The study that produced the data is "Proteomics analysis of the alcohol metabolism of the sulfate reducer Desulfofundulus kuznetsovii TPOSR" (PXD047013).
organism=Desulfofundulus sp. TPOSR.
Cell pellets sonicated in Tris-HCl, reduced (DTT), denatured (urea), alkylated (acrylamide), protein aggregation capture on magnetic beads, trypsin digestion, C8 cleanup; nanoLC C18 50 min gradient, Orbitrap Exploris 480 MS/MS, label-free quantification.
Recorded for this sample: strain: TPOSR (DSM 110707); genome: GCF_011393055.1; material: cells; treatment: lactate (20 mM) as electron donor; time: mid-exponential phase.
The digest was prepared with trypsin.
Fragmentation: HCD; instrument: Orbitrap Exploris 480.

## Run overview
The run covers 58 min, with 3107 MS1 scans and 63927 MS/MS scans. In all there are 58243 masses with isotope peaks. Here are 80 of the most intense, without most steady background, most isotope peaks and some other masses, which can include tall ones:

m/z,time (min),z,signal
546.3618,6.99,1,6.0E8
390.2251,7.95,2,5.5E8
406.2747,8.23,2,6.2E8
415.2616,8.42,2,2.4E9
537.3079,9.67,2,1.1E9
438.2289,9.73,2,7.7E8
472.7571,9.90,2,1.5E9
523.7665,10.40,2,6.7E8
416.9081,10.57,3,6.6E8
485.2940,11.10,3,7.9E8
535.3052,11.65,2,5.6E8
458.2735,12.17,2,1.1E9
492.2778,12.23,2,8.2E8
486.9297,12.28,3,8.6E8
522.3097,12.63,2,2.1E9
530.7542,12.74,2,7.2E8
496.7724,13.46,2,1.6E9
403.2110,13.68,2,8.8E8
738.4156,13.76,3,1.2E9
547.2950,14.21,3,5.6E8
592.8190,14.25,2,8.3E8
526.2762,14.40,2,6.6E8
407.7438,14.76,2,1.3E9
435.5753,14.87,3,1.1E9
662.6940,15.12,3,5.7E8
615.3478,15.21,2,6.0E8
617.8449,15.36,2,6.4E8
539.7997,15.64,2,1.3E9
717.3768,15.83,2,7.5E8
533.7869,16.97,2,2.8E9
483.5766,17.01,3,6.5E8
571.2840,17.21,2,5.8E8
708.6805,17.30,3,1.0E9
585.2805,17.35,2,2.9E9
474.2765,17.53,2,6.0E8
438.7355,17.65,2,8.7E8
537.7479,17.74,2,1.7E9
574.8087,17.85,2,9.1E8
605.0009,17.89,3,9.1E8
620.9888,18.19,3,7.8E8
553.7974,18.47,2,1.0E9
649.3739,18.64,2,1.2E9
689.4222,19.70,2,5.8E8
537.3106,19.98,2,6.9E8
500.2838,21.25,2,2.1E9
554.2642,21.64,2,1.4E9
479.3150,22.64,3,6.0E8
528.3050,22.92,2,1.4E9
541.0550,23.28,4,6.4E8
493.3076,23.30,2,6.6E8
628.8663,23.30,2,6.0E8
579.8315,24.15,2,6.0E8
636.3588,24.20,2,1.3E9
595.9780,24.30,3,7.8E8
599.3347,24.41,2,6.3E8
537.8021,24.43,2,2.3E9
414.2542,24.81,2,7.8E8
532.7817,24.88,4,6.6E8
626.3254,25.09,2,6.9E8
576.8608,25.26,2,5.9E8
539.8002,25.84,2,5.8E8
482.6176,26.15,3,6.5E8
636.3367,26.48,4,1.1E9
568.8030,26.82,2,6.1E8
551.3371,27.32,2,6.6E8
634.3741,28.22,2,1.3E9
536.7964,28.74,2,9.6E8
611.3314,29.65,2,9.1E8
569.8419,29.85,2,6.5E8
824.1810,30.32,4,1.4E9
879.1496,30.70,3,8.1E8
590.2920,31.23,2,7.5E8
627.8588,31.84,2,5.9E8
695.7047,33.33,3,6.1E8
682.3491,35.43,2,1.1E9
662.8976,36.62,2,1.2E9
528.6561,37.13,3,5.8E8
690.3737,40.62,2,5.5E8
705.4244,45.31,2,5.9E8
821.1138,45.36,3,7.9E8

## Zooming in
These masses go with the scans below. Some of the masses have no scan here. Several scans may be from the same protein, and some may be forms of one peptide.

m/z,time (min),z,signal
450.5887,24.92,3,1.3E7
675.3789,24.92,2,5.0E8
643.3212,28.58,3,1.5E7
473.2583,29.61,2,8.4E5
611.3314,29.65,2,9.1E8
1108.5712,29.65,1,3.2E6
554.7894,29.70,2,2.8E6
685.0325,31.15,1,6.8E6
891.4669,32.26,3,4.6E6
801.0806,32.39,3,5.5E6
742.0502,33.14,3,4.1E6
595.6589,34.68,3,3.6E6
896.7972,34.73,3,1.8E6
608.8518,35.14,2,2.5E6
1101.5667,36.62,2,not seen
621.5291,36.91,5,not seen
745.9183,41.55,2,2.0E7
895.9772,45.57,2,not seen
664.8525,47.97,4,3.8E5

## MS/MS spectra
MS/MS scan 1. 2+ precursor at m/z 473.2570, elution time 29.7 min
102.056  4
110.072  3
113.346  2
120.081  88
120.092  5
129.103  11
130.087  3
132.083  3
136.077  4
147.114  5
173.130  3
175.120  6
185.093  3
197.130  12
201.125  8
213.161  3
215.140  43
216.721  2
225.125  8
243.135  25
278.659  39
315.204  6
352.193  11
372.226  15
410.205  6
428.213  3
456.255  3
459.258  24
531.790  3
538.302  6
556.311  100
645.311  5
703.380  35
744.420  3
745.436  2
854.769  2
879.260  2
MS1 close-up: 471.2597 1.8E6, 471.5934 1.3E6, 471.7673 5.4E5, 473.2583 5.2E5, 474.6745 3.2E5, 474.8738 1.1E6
Assignments: 556.311 = y6, 120.081 = Imm-F, 215.140 = a2, 278.659 = y6++, 703.380 = y7, 243.135 = b2, 459.258 = y5, 372.226 = y4, 352.193 = y7++, 129.103 = y1-H2O, 201.125 = y2-NH3, 225.125 = b2-H2O, 538.302 = y6-H2O, 315.204 = y3, 410.205 = internal-PSGPA, 147.114 = y1, 102.056 = a1, 130.087 = y1-NH3, 185.093 = internal-PS
What it could be: {"ELFPSGPAK": "near certain"}
From: tRNA 2-thiouridine synthesizing protein E (SAMN02745219_00880, A0A1M6DA88, Desulfofundulus thermosubterraneus)

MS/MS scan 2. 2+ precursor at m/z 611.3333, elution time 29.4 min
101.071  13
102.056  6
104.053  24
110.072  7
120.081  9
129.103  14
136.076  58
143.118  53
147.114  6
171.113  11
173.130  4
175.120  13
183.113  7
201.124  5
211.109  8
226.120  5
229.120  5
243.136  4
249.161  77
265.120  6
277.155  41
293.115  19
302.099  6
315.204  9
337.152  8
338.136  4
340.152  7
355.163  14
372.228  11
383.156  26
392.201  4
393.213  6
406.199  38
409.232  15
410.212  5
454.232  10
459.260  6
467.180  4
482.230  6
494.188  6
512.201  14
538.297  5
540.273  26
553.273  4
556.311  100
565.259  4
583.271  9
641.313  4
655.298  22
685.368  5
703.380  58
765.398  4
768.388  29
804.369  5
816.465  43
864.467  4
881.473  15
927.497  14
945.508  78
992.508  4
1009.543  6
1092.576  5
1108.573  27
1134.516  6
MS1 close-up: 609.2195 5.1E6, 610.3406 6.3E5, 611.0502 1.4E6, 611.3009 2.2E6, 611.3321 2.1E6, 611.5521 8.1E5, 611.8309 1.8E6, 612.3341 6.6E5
Against scan 1, this peptide measures about 276.15 Da heavier. Recurring here: that scan's y1, y3, y4, y5, y6 and y7.
Assignments: 556.311 = y6, 945.508 = y9, 249.161 = a2, 703.380 = y7, 136.076 = Imm-Y, 816.465 = y8, 277.155 = b2, 406.199 = b3, 1108.573 = y10, 293.115 = internal-YE, 129.103 = y1-H2O, 927.497 = y9-H2O, 372.228 = y4, 315.204 = y3, 120.081 = Imm-F, 265.120 = internal-YE-CO, 459.260 = y5, 102.056 = Imm-E, 147.114 = y1, 538.297 = y6-H2O, 226.120 = internal-GPA, 685.368 = y7-H2O, 201.124 = y2-NH3, 243.136 = internal-EL
What it could be: {"IYELFPSGPAK": "near certain"}
From: tRNA 2-thiouridine synthesizing protein E (SAMN02745219_00880, A0A1M6DA88, Desulfofundulus thermosubterraneus)

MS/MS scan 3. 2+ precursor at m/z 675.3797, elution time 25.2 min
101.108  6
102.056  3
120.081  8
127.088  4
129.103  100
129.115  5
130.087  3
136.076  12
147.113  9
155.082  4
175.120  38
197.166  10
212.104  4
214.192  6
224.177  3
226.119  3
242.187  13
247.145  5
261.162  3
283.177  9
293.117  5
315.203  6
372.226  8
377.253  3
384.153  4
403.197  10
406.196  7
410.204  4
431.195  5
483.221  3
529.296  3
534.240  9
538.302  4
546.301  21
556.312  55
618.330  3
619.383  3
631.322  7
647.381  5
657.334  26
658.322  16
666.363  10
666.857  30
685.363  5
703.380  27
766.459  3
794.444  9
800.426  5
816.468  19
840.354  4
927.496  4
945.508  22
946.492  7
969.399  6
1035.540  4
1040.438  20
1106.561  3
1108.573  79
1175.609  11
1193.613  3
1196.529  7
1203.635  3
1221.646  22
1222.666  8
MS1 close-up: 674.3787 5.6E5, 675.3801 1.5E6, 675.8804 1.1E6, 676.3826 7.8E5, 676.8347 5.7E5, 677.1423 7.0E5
Relative to scan 2, this peptide measures about 128.09 Da heavier. Recurring here: that scan's y1, y3, y4, y6, y7, y8, y9 and y10.
Assignments: 129.103 = y1-H2O, 1108.573 = y10, 556.312 = y6, 666.857 = precursor-NH3++, 703.380 = y7, 1221.646 = y11, 945.508 = y9, 816.468 = y8, 242.187 = b2, 136.076 = Imm-Y, 794.444 = b6, 147.113 = y1, 372.226 = y4, 120.081 = Imm-F, 406.196 = internal-IYE, 315.203 = y3, 101.108 = a1, 214.192 = a2, 647.381 = b5, 685.363 = y7-H2O, 293.117 = internal-YE, 927.496 = y9-H2O, 538.302 = y6-H2O, 127.088 = internal-GP-CO, 155.082 = internal-GP, 410.204 = internal-PSGPA, 226.119 = internal-GPA, 224.177 = b2-H2O, 102.056 = Imm-E, 1203.635 = b11, 377.253 = a3, 261.162 = internal-LF, 619.383 = a5, 130.087 = y1-NH3
What it could be: {"KIYELFPSGPAK": "near certain"}
From: tRNA 2-thiouridine synthesizing protein E (SAMN02745219_00880, A0A1M6DA88, Desulfofundulus thermosubterraneus)

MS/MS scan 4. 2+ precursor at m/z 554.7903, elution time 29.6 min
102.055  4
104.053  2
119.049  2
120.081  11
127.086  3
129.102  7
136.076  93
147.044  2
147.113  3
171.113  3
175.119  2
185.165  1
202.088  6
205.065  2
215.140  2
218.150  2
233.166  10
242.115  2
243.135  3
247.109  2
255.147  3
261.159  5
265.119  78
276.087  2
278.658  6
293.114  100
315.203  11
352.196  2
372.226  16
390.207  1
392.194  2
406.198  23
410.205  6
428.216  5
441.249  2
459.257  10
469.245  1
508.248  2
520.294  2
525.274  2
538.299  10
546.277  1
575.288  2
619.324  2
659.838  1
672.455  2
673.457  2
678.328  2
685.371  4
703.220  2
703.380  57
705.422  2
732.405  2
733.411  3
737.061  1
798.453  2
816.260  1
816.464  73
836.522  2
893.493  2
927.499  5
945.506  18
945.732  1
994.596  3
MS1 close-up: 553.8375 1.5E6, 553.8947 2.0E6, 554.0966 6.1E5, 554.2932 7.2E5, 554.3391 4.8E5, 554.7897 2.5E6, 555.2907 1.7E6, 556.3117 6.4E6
Compared with scan 2, this peptide measures about 113.09 Da lighter. Recurring here: that scan's y1, y3, y4, y5, y7, y8 and y9. Moved by the same mass: that scan's b3 to 293.114 (b2 here).
Assignments: 293.114 = b2, 136.076 = Imm-Y, 265.119 = a2, 816.464 = y8, 703.380 = y7, 406.198 = b3, 945.506 = y9, 372.226 = y4, 315.203 = y3, 120.081 = Imm-F, 459.257 = y5, 538.299 = y6-H2O, 233.166 = internal-LF-CO, 129.102 = y1-H2O, 278.658 = y6++, 410.205 = internal-PSGPA, 927.499 = y9-H2O, 261.159 = internal-LF, 685.371 = y7-H2O, 102.055 = Imm-E, 147.113 = y1, 243.135 = internal-EL, 798.453 = y8-H2O, 215.140 = internal-EL-CO, 218.150 = y2, 352.196 = y7++, 242.115 = internal-PSG, 441.249 = y5-H2O, 546.277 = precursor-NH3++, 390.207 = internal-ELF
What it could be: {"YELFPSGPAK": "near certain"}
From: tRNA 2-thiouridine synthesizing protein E (SAMN02745219_00880, A0A1M6DA88, Desulfofundulus thermosubterraneus)

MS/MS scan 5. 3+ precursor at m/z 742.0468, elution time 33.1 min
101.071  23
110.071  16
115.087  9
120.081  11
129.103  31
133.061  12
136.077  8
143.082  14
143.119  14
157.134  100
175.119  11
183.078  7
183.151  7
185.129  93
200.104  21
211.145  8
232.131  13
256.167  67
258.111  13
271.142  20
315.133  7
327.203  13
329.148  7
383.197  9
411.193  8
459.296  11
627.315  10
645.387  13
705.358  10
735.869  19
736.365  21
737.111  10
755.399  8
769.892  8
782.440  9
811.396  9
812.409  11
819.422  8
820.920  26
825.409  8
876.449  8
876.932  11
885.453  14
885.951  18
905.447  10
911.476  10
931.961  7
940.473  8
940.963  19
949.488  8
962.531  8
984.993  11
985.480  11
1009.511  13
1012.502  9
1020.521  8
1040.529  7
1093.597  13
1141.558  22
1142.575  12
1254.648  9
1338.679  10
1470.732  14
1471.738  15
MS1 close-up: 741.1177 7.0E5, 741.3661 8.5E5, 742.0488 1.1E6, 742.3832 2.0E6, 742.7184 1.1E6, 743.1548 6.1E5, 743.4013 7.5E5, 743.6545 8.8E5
Assignments: 157.134 = a2, 185.129 = b2, 256.167 = b3, 820.920 = y14++, 101.071 = Imm-Q, 1141.558 = y9, 736.365 = precursor-NH3+++, 200.104 = internal-AQ, 271.142 = internal-AAQ, 735.869 = y12++, 940.963 = y16-NH3++, 885.951 = y15++ iso1, 110.071 = Imm-H, 1471.738 = y12 iso1, 1470.732 = y12, 885.453 = y15++, 143.082 = internal-AA, 232.131 = y2, 645.387 = y5, 327.203 = b4, 258.111 = internal-QE, 133.061 = y1, 876.932 = y15-NH3++, 459.296 = y4, 984.993 = y17++, 812.409 = y14-NH3++, 911.476 = y7, 782.440 = y6, 115.087 = internal-AA-CO, 1254.648 = y10, 876.449 = y15-H2O++, 1020.521 = y18++, 940.473 = y16-H2O++, 949.488 = y16++, 315.133 = internal-QEG, 329.148 = internal-AQE, 1040.529 = y8
What it could be: {"ALAAQEGISELTEEHWKVVN": "near certain"}
From: tRNA 2-thiouridine synthesizing protein E (SAMN02745219_00880, A0A1M6DA88, Desulfofundulus thermosubterraneus)

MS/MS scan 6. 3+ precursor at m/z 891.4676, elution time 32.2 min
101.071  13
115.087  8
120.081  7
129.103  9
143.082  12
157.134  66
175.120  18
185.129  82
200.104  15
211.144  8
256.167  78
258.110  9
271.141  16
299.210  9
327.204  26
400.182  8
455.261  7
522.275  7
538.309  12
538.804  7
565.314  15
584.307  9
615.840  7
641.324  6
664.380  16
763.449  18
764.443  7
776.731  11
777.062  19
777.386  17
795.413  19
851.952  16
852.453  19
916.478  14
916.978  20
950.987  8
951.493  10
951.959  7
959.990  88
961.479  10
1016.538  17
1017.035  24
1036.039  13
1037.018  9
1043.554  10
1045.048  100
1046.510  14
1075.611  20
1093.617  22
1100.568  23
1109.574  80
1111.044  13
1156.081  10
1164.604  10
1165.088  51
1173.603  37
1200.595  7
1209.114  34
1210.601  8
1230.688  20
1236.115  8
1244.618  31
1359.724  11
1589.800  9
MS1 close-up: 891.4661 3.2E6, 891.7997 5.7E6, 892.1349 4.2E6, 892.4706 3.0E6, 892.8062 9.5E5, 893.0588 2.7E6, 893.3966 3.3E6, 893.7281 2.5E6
Compared with scan 5, the neutral mass is about 448.26 Da heavier. The peaks in common include scan 5's b2, b3 and b4. Shifted by that mass, divided by the ion's charge: that scan's y6 to 1230.688 (y9 here), y7 to 1359.724 (y10 here), y9 to 1589.800 (y12 here), y12++ to 959.990 (y15++ here), y14++ to 1045.048 (y17++ here).
Assignments: 1045.048 = y17++, 959.990 = y15++, 185.129 = b2, 1109.574 = y18++, 256.167 = b3, 157.134 = a2, 1165.088 = y19-NH3++, 1173.603 = y19++, 1209.114 = y20++, 1244.618 = y21++, 327.204 = b4, 1017.035 = y16++ iso1, 1100.568 = y18-H2O++, 1093.617 = y8, 1230.688 = y9, 916.978 = y14++ iso1, 852.453 = y13++ iso1, 795.413 = y12++, 175.120 = y1, 763.449 = y6, 1016.538 = y16++, 271.141 = internal-AAQ, 664.380 = y5, 851.952 = y13++, 200.104 = internal-AQ, 565.314 = y4, 916.478 = y14++, 1036.039 = y17-H2O++, 101.071 = Imm-Q, 143.082 = internal-AA, 1359.724 = y10, 951.493 = y15-H2O++ iso1, 1164.604 = y19-H2O++, 258.110 = internal-QE, 584.307 = b6, 1589.800 = y12, 299.210 = a4, 1236.115 = y21-NH3++, 950.987 = y15-H2O++, 115.087 = internal-AA-CO, 400.182 = internal-AAQE, 455.261 = b5, 1200.595 = y20-NH3++, 615.840 = y9++, 538.804 = y8-NH3++, 641.324 = b7
What it could be: {"ALAAQEGISELTEEHW[+15.9949]KVVNYLR": "likely"}
From: tRNA 2-thiouridine synthesizing protein E (SAMN02745219_00880, A0A1M6DA88, Desulfofundulus thermosubterraneus), if the peptide is right

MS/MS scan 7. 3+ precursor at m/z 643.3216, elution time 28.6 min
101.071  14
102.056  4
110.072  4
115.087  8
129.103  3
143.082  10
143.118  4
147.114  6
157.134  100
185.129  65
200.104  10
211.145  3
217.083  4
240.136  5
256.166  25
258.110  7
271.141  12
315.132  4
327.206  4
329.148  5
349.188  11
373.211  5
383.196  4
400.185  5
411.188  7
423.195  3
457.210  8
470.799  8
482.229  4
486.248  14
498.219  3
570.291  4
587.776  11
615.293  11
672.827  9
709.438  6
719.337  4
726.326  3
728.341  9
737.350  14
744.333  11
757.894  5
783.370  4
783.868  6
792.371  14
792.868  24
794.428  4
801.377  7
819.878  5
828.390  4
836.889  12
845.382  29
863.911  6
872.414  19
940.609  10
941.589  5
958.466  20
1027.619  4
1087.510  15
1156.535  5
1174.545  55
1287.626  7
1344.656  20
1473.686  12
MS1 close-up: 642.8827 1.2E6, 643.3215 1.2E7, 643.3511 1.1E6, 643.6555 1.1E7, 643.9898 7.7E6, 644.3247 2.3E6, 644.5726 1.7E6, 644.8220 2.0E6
Against scan 5, this peptide measures about 296.18 Da lighter. Recurring here: scan 5's b2, b3 and b4. Shifted by that mass, divided by the ion's charge: scan 5's y7 to 615.293 (y4 here), y9 to 845.382 (y6 here), y10 to 958.466 (y7 here), y12 to 1174.545 (y9 here), y12++ to 587.776 (y9++ here).
Assignments: 157.134 = a2, 185.129 = b2, 1174.545 = y9, 845.382 = y6, 256.166 = b3, 792.868 = y13-NH3++, 958.466 = y7, 1344.656 = y11, 872.414 = y15++, 1087.510 = y8, 737.350 = y12++, 486.248 = y3, 792.371 = y13-H2O++, 101.071 = Imm-Q, 271.141 = internal-AAQ, 1473.686 = y12, 587.776 = y9++, 615.293 = y4, 744.333 = y5, 349.188 = y2, 200.104 = internal-AQ, 143.082 = internal-AA, 728.341 = y12-H2O++, 672.827 = y11++, 115.087 = internal-AA-CO, 258.110 = internal-QE, 801.377 = y13++, 1287.626 = y10, 147.114 = y1, 863.911 = y15-NH3++, 1156.535 = y9-H2O, 329.148 = internal-AQE, 400.185 = internal-AAQE, 315.132 = internal-QEG, 217.083 = internal-SE, 327.206 = b4, 110.072 = Imm-H, 102.056 = Imm-E, 828.390 = y14-NH3++, 423.195 = y6++, 129.103 = y1-H2O, 726.326 = y5-H2O
What it could be: {"ALAAQEGISELTEEHW[+15.9949]K": "very likely"}
From: tRNA 2-thiouridine synthesizing protein E (SAMN02745219_00880, A0A1M6DA88, Desulfofundulus thermosubterraneus)

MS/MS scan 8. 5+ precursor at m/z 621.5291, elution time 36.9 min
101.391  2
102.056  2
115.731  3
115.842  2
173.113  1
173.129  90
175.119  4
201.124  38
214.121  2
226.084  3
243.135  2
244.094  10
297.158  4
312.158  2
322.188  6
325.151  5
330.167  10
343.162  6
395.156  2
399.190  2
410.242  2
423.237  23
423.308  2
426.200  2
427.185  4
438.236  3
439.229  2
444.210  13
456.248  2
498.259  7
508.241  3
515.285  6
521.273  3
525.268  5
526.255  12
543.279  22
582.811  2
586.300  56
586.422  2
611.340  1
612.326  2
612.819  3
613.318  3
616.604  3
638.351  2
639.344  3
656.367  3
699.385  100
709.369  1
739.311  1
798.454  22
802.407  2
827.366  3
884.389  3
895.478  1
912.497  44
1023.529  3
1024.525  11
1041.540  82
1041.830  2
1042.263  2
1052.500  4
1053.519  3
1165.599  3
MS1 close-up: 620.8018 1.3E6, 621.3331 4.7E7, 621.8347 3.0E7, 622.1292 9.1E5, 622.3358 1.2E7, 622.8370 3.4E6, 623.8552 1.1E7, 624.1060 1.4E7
Assignments: none made
What it could be: unknown

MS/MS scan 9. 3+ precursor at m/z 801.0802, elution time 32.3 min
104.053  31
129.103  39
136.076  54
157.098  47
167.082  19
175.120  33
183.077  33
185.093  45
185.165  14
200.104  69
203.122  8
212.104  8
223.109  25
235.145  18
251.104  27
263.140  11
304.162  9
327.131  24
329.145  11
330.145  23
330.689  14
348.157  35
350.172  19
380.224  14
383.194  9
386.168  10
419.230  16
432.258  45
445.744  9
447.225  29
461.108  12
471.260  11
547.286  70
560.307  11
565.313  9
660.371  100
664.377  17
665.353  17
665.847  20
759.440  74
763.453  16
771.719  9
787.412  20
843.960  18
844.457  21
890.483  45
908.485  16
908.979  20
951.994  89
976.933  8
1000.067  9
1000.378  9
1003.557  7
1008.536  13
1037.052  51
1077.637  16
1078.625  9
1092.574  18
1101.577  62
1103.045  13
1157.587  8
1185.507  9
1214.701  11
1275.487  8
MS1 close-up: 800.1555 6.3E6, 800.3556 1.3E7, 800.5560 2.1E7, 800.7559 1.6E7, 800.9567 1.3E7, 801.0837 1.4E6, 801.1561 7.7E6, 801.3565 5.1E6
Assignments: 951.994 = y15++, 200.104 = b2, 1101.577 = y18++, 136.076 = Imm-Y, 1037.052 = y17++, 175.120 = y1, 183.077 = b2-NH3, 844.457 = y13++ iso1, 908.979 = y14++ iso1, 787.412 = y12++, 1092.574 = y18-H2O++, 843.960 = y13++, 664.377 = y5, 908.485 = y14++, 763.453 = y6, 1077.637 = y8, 1008.536 = y16++, 329.145 = b3, 1214.701 = y9, 386.168 = b4, 565.313 = y4
What it could be: {"AQEGISELTEEHWKVVNYLR": "near certain"}
From: tRNA 2-thiouridine synthesizing protein E (SAMN02745219_00880, A0A1M6DA88, Desulfofundulus thermosubterraneus)

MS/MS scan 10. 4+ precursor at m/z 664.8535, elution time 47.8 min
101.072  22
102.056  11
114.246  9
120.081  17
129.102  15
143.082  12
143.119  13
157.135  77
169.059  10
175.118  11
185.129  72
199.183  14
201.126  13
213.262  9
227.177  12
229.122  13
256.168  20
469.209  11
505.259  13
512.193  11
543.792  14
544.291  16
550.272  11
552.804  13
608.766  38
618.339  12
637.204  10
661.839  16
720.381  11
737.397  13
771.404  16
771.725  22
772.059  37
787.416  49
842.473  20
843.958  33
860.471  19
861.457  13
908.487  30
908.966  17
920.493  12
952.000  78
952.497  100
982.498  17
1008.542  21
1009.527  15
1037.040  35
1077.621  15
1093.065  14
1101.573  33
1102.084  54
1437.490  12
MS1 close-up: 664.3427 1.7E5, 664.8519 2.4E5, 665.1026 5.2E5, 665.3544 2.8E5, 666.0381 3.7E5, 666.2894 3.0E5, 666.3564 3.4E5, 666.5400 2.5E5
Against scan 9, this peptide measures about 255.17 Da heavier. Recurring here: scan 9's y8, y12++, y13++, y14++, y15++, y16++, y17++ and y18++.
Assignments: 952.497 = b10-H2O, 952.000 = y15++, 157.135 = a2, 185.129 = b2, 1102.084 = y18++ iso1, 787.416 = y12++, 1037.040 = y17++, 843.958 = y13++, 1101.573 = y18++, 908.487 = y14++, 101.072 = Imm-Q, 1008.542 = y16++, 256.168 = b3, 1077.621 = y8, 1093.065 = y18-NH3++, 201.126 = internal-IS, 737.397 = b8-NH3, 143.082 = internal-AA, 102.056 = Imm-E, 175.118 = y1
What it could be: {"ALAAQEGISELTEEHWKVVNYLR": "near certain"}
From: tRNA 2-thiouridine synthesizing protein E (SAMN02745219_00880, A0A1M6DA88, Desulfofundulus thermosubterraneus)

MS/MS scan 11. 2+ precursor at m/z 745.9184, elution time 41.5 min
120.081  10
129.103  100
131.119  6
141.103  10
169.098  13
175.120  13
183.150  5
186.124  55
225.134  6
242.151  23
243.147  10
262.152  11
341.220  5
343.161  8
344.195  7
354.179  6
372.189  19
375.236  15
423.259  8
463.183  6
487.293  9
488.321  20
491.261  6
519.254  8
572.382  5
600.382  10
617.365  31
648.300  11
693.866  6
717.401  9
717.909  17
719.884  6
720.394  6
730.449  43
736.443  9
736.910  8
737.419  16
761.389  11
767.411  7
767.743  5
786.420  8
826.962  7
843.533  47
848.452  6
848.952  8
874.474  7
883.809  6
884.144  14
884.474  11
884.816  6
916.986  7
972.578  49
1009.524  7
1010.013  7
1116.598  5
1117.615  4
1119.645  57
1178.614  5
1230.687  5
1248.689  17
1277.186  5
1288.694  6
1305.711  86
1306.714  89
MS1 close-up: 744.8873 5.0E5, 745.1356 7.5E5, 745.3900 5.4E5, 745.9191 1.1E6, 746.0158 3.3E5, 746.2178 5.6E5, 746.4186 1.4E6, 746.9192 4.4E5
Assignments: 1306.714 = y11 iso1, 1305.711 = y11, 1119.645 = y9, 186.124 = b2, 972.578 = y8, 843.533 = y7, 730.449 = y6, 617.365 = y5, 488.321 = y4, 372.189 = b4, 1248.689 = y10, 375.236 = y3, 175.120 = y1, 169.098 = b2-NH3, 648.300 = b6, 761.389 = b7, 262.152 = y2, 243.147 = b3, 120.081 = Imm-F, 717.401 = y12++, 736.910 = precursor-H2O++, 519.254 = b5, 874.474 = b8, 344.195 = a4, 491.261 = a5, 354.179 = b4-H2O, 225.134 = b3-H2O, 1288.694 = y11-NH3, 463.183 = internal-GEFE, 1230.687 = y10-H2O, 1116.598 = b10
What it could be: {"GKGEFELLELLSR": "likely"}

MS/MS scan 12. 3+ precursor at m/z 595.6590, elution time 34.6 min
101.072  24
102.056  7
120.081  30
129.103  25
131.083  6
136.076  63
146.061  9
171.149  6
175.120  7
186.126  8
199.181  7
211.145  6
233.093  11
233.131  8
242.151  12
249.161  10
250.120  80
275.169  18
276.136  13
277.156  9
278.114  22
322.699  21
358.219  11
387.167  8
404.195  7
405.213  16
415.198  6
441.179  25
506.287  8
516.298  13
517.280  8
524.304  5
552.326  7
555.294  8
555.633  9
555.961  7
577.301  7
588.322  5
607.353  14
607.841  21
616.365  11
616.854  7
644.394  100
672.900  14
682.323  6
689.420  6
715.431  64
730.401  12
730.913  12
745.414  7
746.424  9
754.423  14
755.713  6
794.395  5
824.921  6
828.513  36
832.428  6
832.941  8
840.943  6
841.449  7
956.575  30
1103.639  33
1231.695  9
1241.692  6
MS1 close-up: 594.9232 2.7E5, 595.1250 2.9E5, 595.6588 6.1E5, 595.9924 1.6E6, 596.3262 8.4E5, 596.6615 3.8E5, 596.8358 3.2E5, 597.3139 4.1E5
Assignments: 644.394 = y5, 250.120 = a2, 715.431 = y6, 136.076 = Imm-Y, 828.513 = y7, 1103.639 = y9, 120.081 = Imm-F, 956.575 = y8, 441.179 = b3, 129.103 = y1-H2O, 101.072 = Imm-Q, 278.114 = b2, 607.841 = y10-NH3++, 322.699 = y5++, 405.213 = internal-YLQ, 754.423 = y12++, 672.900 = y11++, 276.136 = internal-QF, 242.151 = internal-LQ, 358.219 = y6++, 249.161 = internal-YL-CO, 277.156 = internal-YL, 1231.695 = y10, 517.280 = internal-LQFQ, 404.195 = internal-QFQ, 552.326 = y9++, 682.323 = b5
What it could be: {"NYYLQFQIAPMIRK": "near certain"}
From: tRNA 2-thiouridine synthesizing protein E (SAMN02745219_00880, A0A1M6DA88, Desulfofundulus thermosubterraneus)

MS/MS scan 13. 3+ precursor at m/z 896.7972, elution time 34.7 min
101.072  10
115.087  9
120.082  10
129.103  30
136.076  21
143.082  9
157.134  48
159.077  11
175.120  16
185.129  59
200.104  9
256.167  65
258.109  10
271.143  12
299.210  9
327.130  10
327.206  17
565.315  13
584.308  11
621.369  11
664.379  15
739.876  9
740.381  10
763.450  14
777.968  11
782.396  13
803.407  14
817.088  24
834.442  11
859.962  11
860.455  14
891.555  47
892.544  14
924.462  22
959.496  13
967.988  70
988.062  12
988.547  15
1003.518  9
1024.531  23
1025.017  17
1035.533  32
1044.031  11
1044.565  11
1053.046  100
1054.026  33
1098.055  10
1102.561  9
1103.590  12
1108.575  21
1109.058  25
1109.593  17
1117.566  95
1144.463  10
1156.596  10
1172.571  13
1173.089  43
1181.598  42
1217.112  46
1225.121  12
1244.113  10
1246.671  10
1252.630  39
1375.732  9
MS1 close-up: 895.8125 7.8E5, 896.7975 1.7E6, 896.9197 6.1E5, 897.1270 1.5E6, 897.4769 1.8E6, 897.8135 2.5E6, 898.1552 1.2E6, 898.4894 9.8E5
Compared with scan 10, this peptide measures about 31.98 Da heavier. Shared peaks include that scan's b2, b3 and y1. Moved by the same mass, divided by the ion's charge: that scan's y12++ to 803.407, y13++ to 859.962, y14++ to 924.462, y15++ to 967.988, y16++ to 1024.531.
Assignments: 1053.046 = y17++, 1117.566 = y18++, 967.988 = y15++, 256.167 = b3, 185.129 = b2, 157.134 = a2, 891.555 = y7, 1217.112 = y20++, 1173.089 = y19-NH3++, 1181.598 = y19++, 1252.630 = y21++, 1054.026 = b19-NH3++, 1109.058 = y18-NH3++, 1024.531 = y16++, 924.462 = y14++, 136.076 = Imm-Y, 1108.575 = y18-H2O++, 327.206 = b4, 175.120 = y1, 664.379 = y5, 803.407 = y12++, 763.450 = y6, 565.315 = y4, 1172.571 = y19-H2O++, 271.143 = internal-AAQ, 1044.031 = y17-H2O++, 859.962 = y13++, 584.308 = b6, 1246.671 = y9, 101.072 = Imm-Q, 1244.113 = y21-NH3++, 258.109 = internal-QE, 1375.732 = y10, 143.082 = internal-AA, 299.210 = a4, 115.087 = internal-AA-CO, 200.104 = internal-AQ
What it could be: {"ALAAQEGISELTEEHW[+31.9898]KVVNYLR": "very likely"}
From: tRNA 2-thiouridine synthesizing protein E (SAMN02745219_00880, A0A1M6DA88, Desulfofundulus thermosubterraneus)

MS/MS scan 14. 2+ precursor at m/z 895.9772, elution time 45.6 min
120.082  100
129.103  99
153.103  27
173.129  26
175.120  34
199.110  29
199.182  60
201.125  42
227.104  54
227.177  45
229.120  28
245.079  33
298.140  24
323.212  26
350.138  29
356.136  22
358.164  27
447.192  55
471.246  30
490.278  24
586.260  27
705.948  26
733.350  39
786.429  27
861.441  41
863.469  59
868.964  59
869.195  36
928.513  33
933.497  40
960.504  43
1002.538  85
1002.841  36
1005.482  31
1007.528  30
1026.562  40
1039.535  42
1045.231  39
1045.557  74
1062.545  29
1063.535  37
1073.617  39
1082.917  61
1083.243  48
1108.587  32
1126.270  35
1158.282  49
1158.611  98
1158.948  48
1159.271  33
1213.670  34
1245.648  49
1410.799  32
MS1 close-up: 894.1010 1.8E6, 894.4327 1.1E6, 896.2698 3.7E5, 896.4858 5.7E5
Assignments: none made
What it could be: unidentified

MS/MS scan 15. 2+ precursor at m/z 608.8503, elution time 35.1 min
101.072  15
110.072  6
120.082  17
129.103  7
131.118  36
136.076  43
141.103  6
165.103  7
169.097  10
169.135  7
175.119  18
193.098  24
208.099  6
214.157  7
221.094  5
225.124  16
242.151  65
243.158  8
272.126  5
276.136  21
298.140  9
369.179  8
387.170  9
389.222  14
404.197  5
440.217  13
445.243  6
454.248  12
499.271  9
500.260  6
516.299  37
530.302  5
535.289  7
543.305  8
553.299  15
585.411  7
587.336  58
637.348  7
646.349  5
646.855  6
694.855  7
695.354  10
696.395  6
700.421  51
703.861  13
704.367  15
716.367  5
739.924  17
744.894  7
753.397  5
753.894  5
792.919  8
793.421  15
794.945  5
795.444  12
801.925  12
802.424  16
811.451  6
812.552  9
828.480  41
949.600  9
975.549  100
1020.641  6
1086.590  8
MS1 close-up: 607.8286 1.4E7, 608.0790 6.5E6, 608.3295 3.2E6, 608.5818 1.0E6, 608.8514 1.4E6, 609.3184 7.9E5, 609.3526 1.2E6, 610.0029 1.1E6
Assignments: 975.549 = y8, 242.151 = b2, 587.336 = y5, 700.421 = y6, 828.480 = y7, 516.299 = y4, 276.136 = internal-QF, 175.119 = y1, 120.082 = Imm-F, 225.124 = b2-NH3, 101.072 = Imm-Q, 389.222 = b3, 169.097 = internal-AP, 499.271 = b4-H2O, 1086.590 = y9-NH3, 214.157 = a2, 811.451 = y7-NH3, 141.103 = internal-AP-CO, 404.197 = internal-QFQ
What it could be: {"LQFQIAPMIR": "near certain"}
From: tRNA 2-thiouridine synthesizing protein E (SAMN02745219_00880, A0A1M6DA88, Desulfofundulus thermosubterraneus)

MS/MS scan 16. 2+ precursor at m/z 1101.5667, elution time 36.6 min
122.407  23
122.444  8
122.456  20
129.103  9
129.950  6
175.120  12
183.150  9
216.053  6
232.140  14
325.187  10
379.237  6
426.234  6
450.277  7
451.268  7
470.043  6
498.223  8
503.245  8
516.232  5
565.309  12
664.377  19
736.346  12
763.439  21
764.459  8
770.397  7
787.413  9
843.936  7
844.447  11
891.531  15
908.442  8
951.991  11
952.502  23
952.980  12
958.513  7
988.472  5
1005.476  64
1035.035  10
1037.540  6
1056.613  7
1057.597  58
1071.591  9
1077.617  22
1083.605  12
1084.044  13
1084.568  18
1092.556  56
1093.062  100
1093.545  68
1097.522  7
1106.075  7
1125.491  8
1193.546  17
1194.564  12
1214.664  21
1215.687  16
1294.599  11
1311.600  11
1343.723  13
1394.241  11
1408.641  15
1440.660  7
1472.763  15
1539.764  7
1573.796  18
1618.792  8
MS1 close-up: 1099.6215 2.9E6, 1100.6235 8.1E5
Compared with scan 9, the neutral mass is about 199.10 Da lighter. Shared peaks include scan 9's y1, y4, y5, y6, y8, y12++ and y15++.
Assignments: 1093.062 = precursor-NH3++, 1092.556 = precursor-H2O++, 1077.617 = y8, 1214.664 = y9, 763.439 = y6, 664.377 = y5, 1573.796 = y12, 891.531 = y7, 1472.763 = y11, 1343.723 = y10, 175.120 = y1, 565.309 = y4, 951.991 = y15++, 1311.600 = b11, 787.413 = y12++, 498.223 = b5-H2O, 1125.491 = b10, 843.936 = y13++, 451.268 = y3, 516.232 = b5
What it could be: {"EGISELTEEHWKVVNYLR": "near certain"}
From: tRNA 2-thiouridine synthesizing protein E (SAMN02745219_00880, A0A1M6DA88, Desulfofundulus thermosubterraneus)

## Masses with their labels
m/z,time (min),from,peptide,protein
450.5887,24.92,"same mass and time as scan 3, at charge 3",KIYELFPSGPAK,tRNA 2-thiouridine synthesizing protein E (A0A1M6DA88)
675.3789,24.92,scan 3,KIYELFPSGPAK,tRNA 2-thiouridine synthesizing protein E (A0A1M6DA88)
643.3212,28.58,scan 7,ALAAQEGISELTEEHW[+15.9949]K,tRNA 2-thiouridine synthesizing protein E (A0A1M6DA88)
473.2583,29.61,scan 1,ELFPSGPAK,tRNA 2-thiouridine synthesizing protein E (A0A1M6DA88)
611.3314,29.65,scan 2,IYELFPSGPAK,tRNA 2-thiouridine synthesizing protein E (A0A1M6DA88)
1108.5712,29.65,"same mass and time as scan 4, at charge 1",YELFPSGPAK,tRNA 2-thiouridine synthesizing protein E (A0A1M6DA88)
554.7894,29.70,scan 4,YELFPSGPAK,tRNA 2-thiouridine synthesizing protein E (A0A1M6DA88)
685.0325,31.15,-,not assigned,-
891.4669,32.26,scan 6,ALAAQEGISELTEEHW[+15.9949]KVVNYLR (uncertain),"tRNA 2-thiouridine synthesizing protein E (A0A1M6DA88), if the peptide is right"
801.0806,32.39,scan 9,AQEGISELTEEHWKVVNYLR,tRNA 2-thiouridine synthesizing protein E (A0A1M6DA88)
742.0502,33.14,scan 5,ALAAQEGISELTEEHWKVVN,tRNA 2-thiouridine synthesizing protein E (A0A1M6DA88)
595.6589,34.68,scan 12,NYYLQFQIAPMIRK,tRNA 2-thiouridine synthesizing protein E (A0A1M6DA88)
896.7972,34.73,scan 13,ALAAQEGISELTEEHW[+31.9898]KVVNYLR,tRNA 2-thiouridine synthesizing protein E (A0A1M6DA88)
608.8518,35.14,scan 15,LQFQIAPMIR,tRNA 2-thiouridine synthesizing protein E (A0A1M6DA88)
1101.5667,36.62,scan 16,EGISELTEEHWKVVNYLR,tRNA 2-thiouridine synthesizing protein E (A0A1M6DA88)
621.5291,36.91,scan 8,not assigned,-
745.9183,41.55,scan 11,GKGEFELLELLSR (uncertain),-
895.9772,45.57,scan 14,not assigned,-
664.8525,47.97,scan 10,ALAAQEGISELTEEHWKVVNYLR,tRNA 2-thiouridine synthesizing protein E (A0A1M6DA88)

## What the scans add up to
- Scans 1, 2, 3, 4, 5, 7, 9, 10, 12, 13, 15 and 16: 11 peptides of tRNA 2-thiouridine synthesizing protein E (SAMN02745219_00880, A0A1M6DA88, Desulfofundulus thermosubterraneus). These scans cover residues 32-68 and 79-90 of its 105 residues. Scan 6 may belong here too.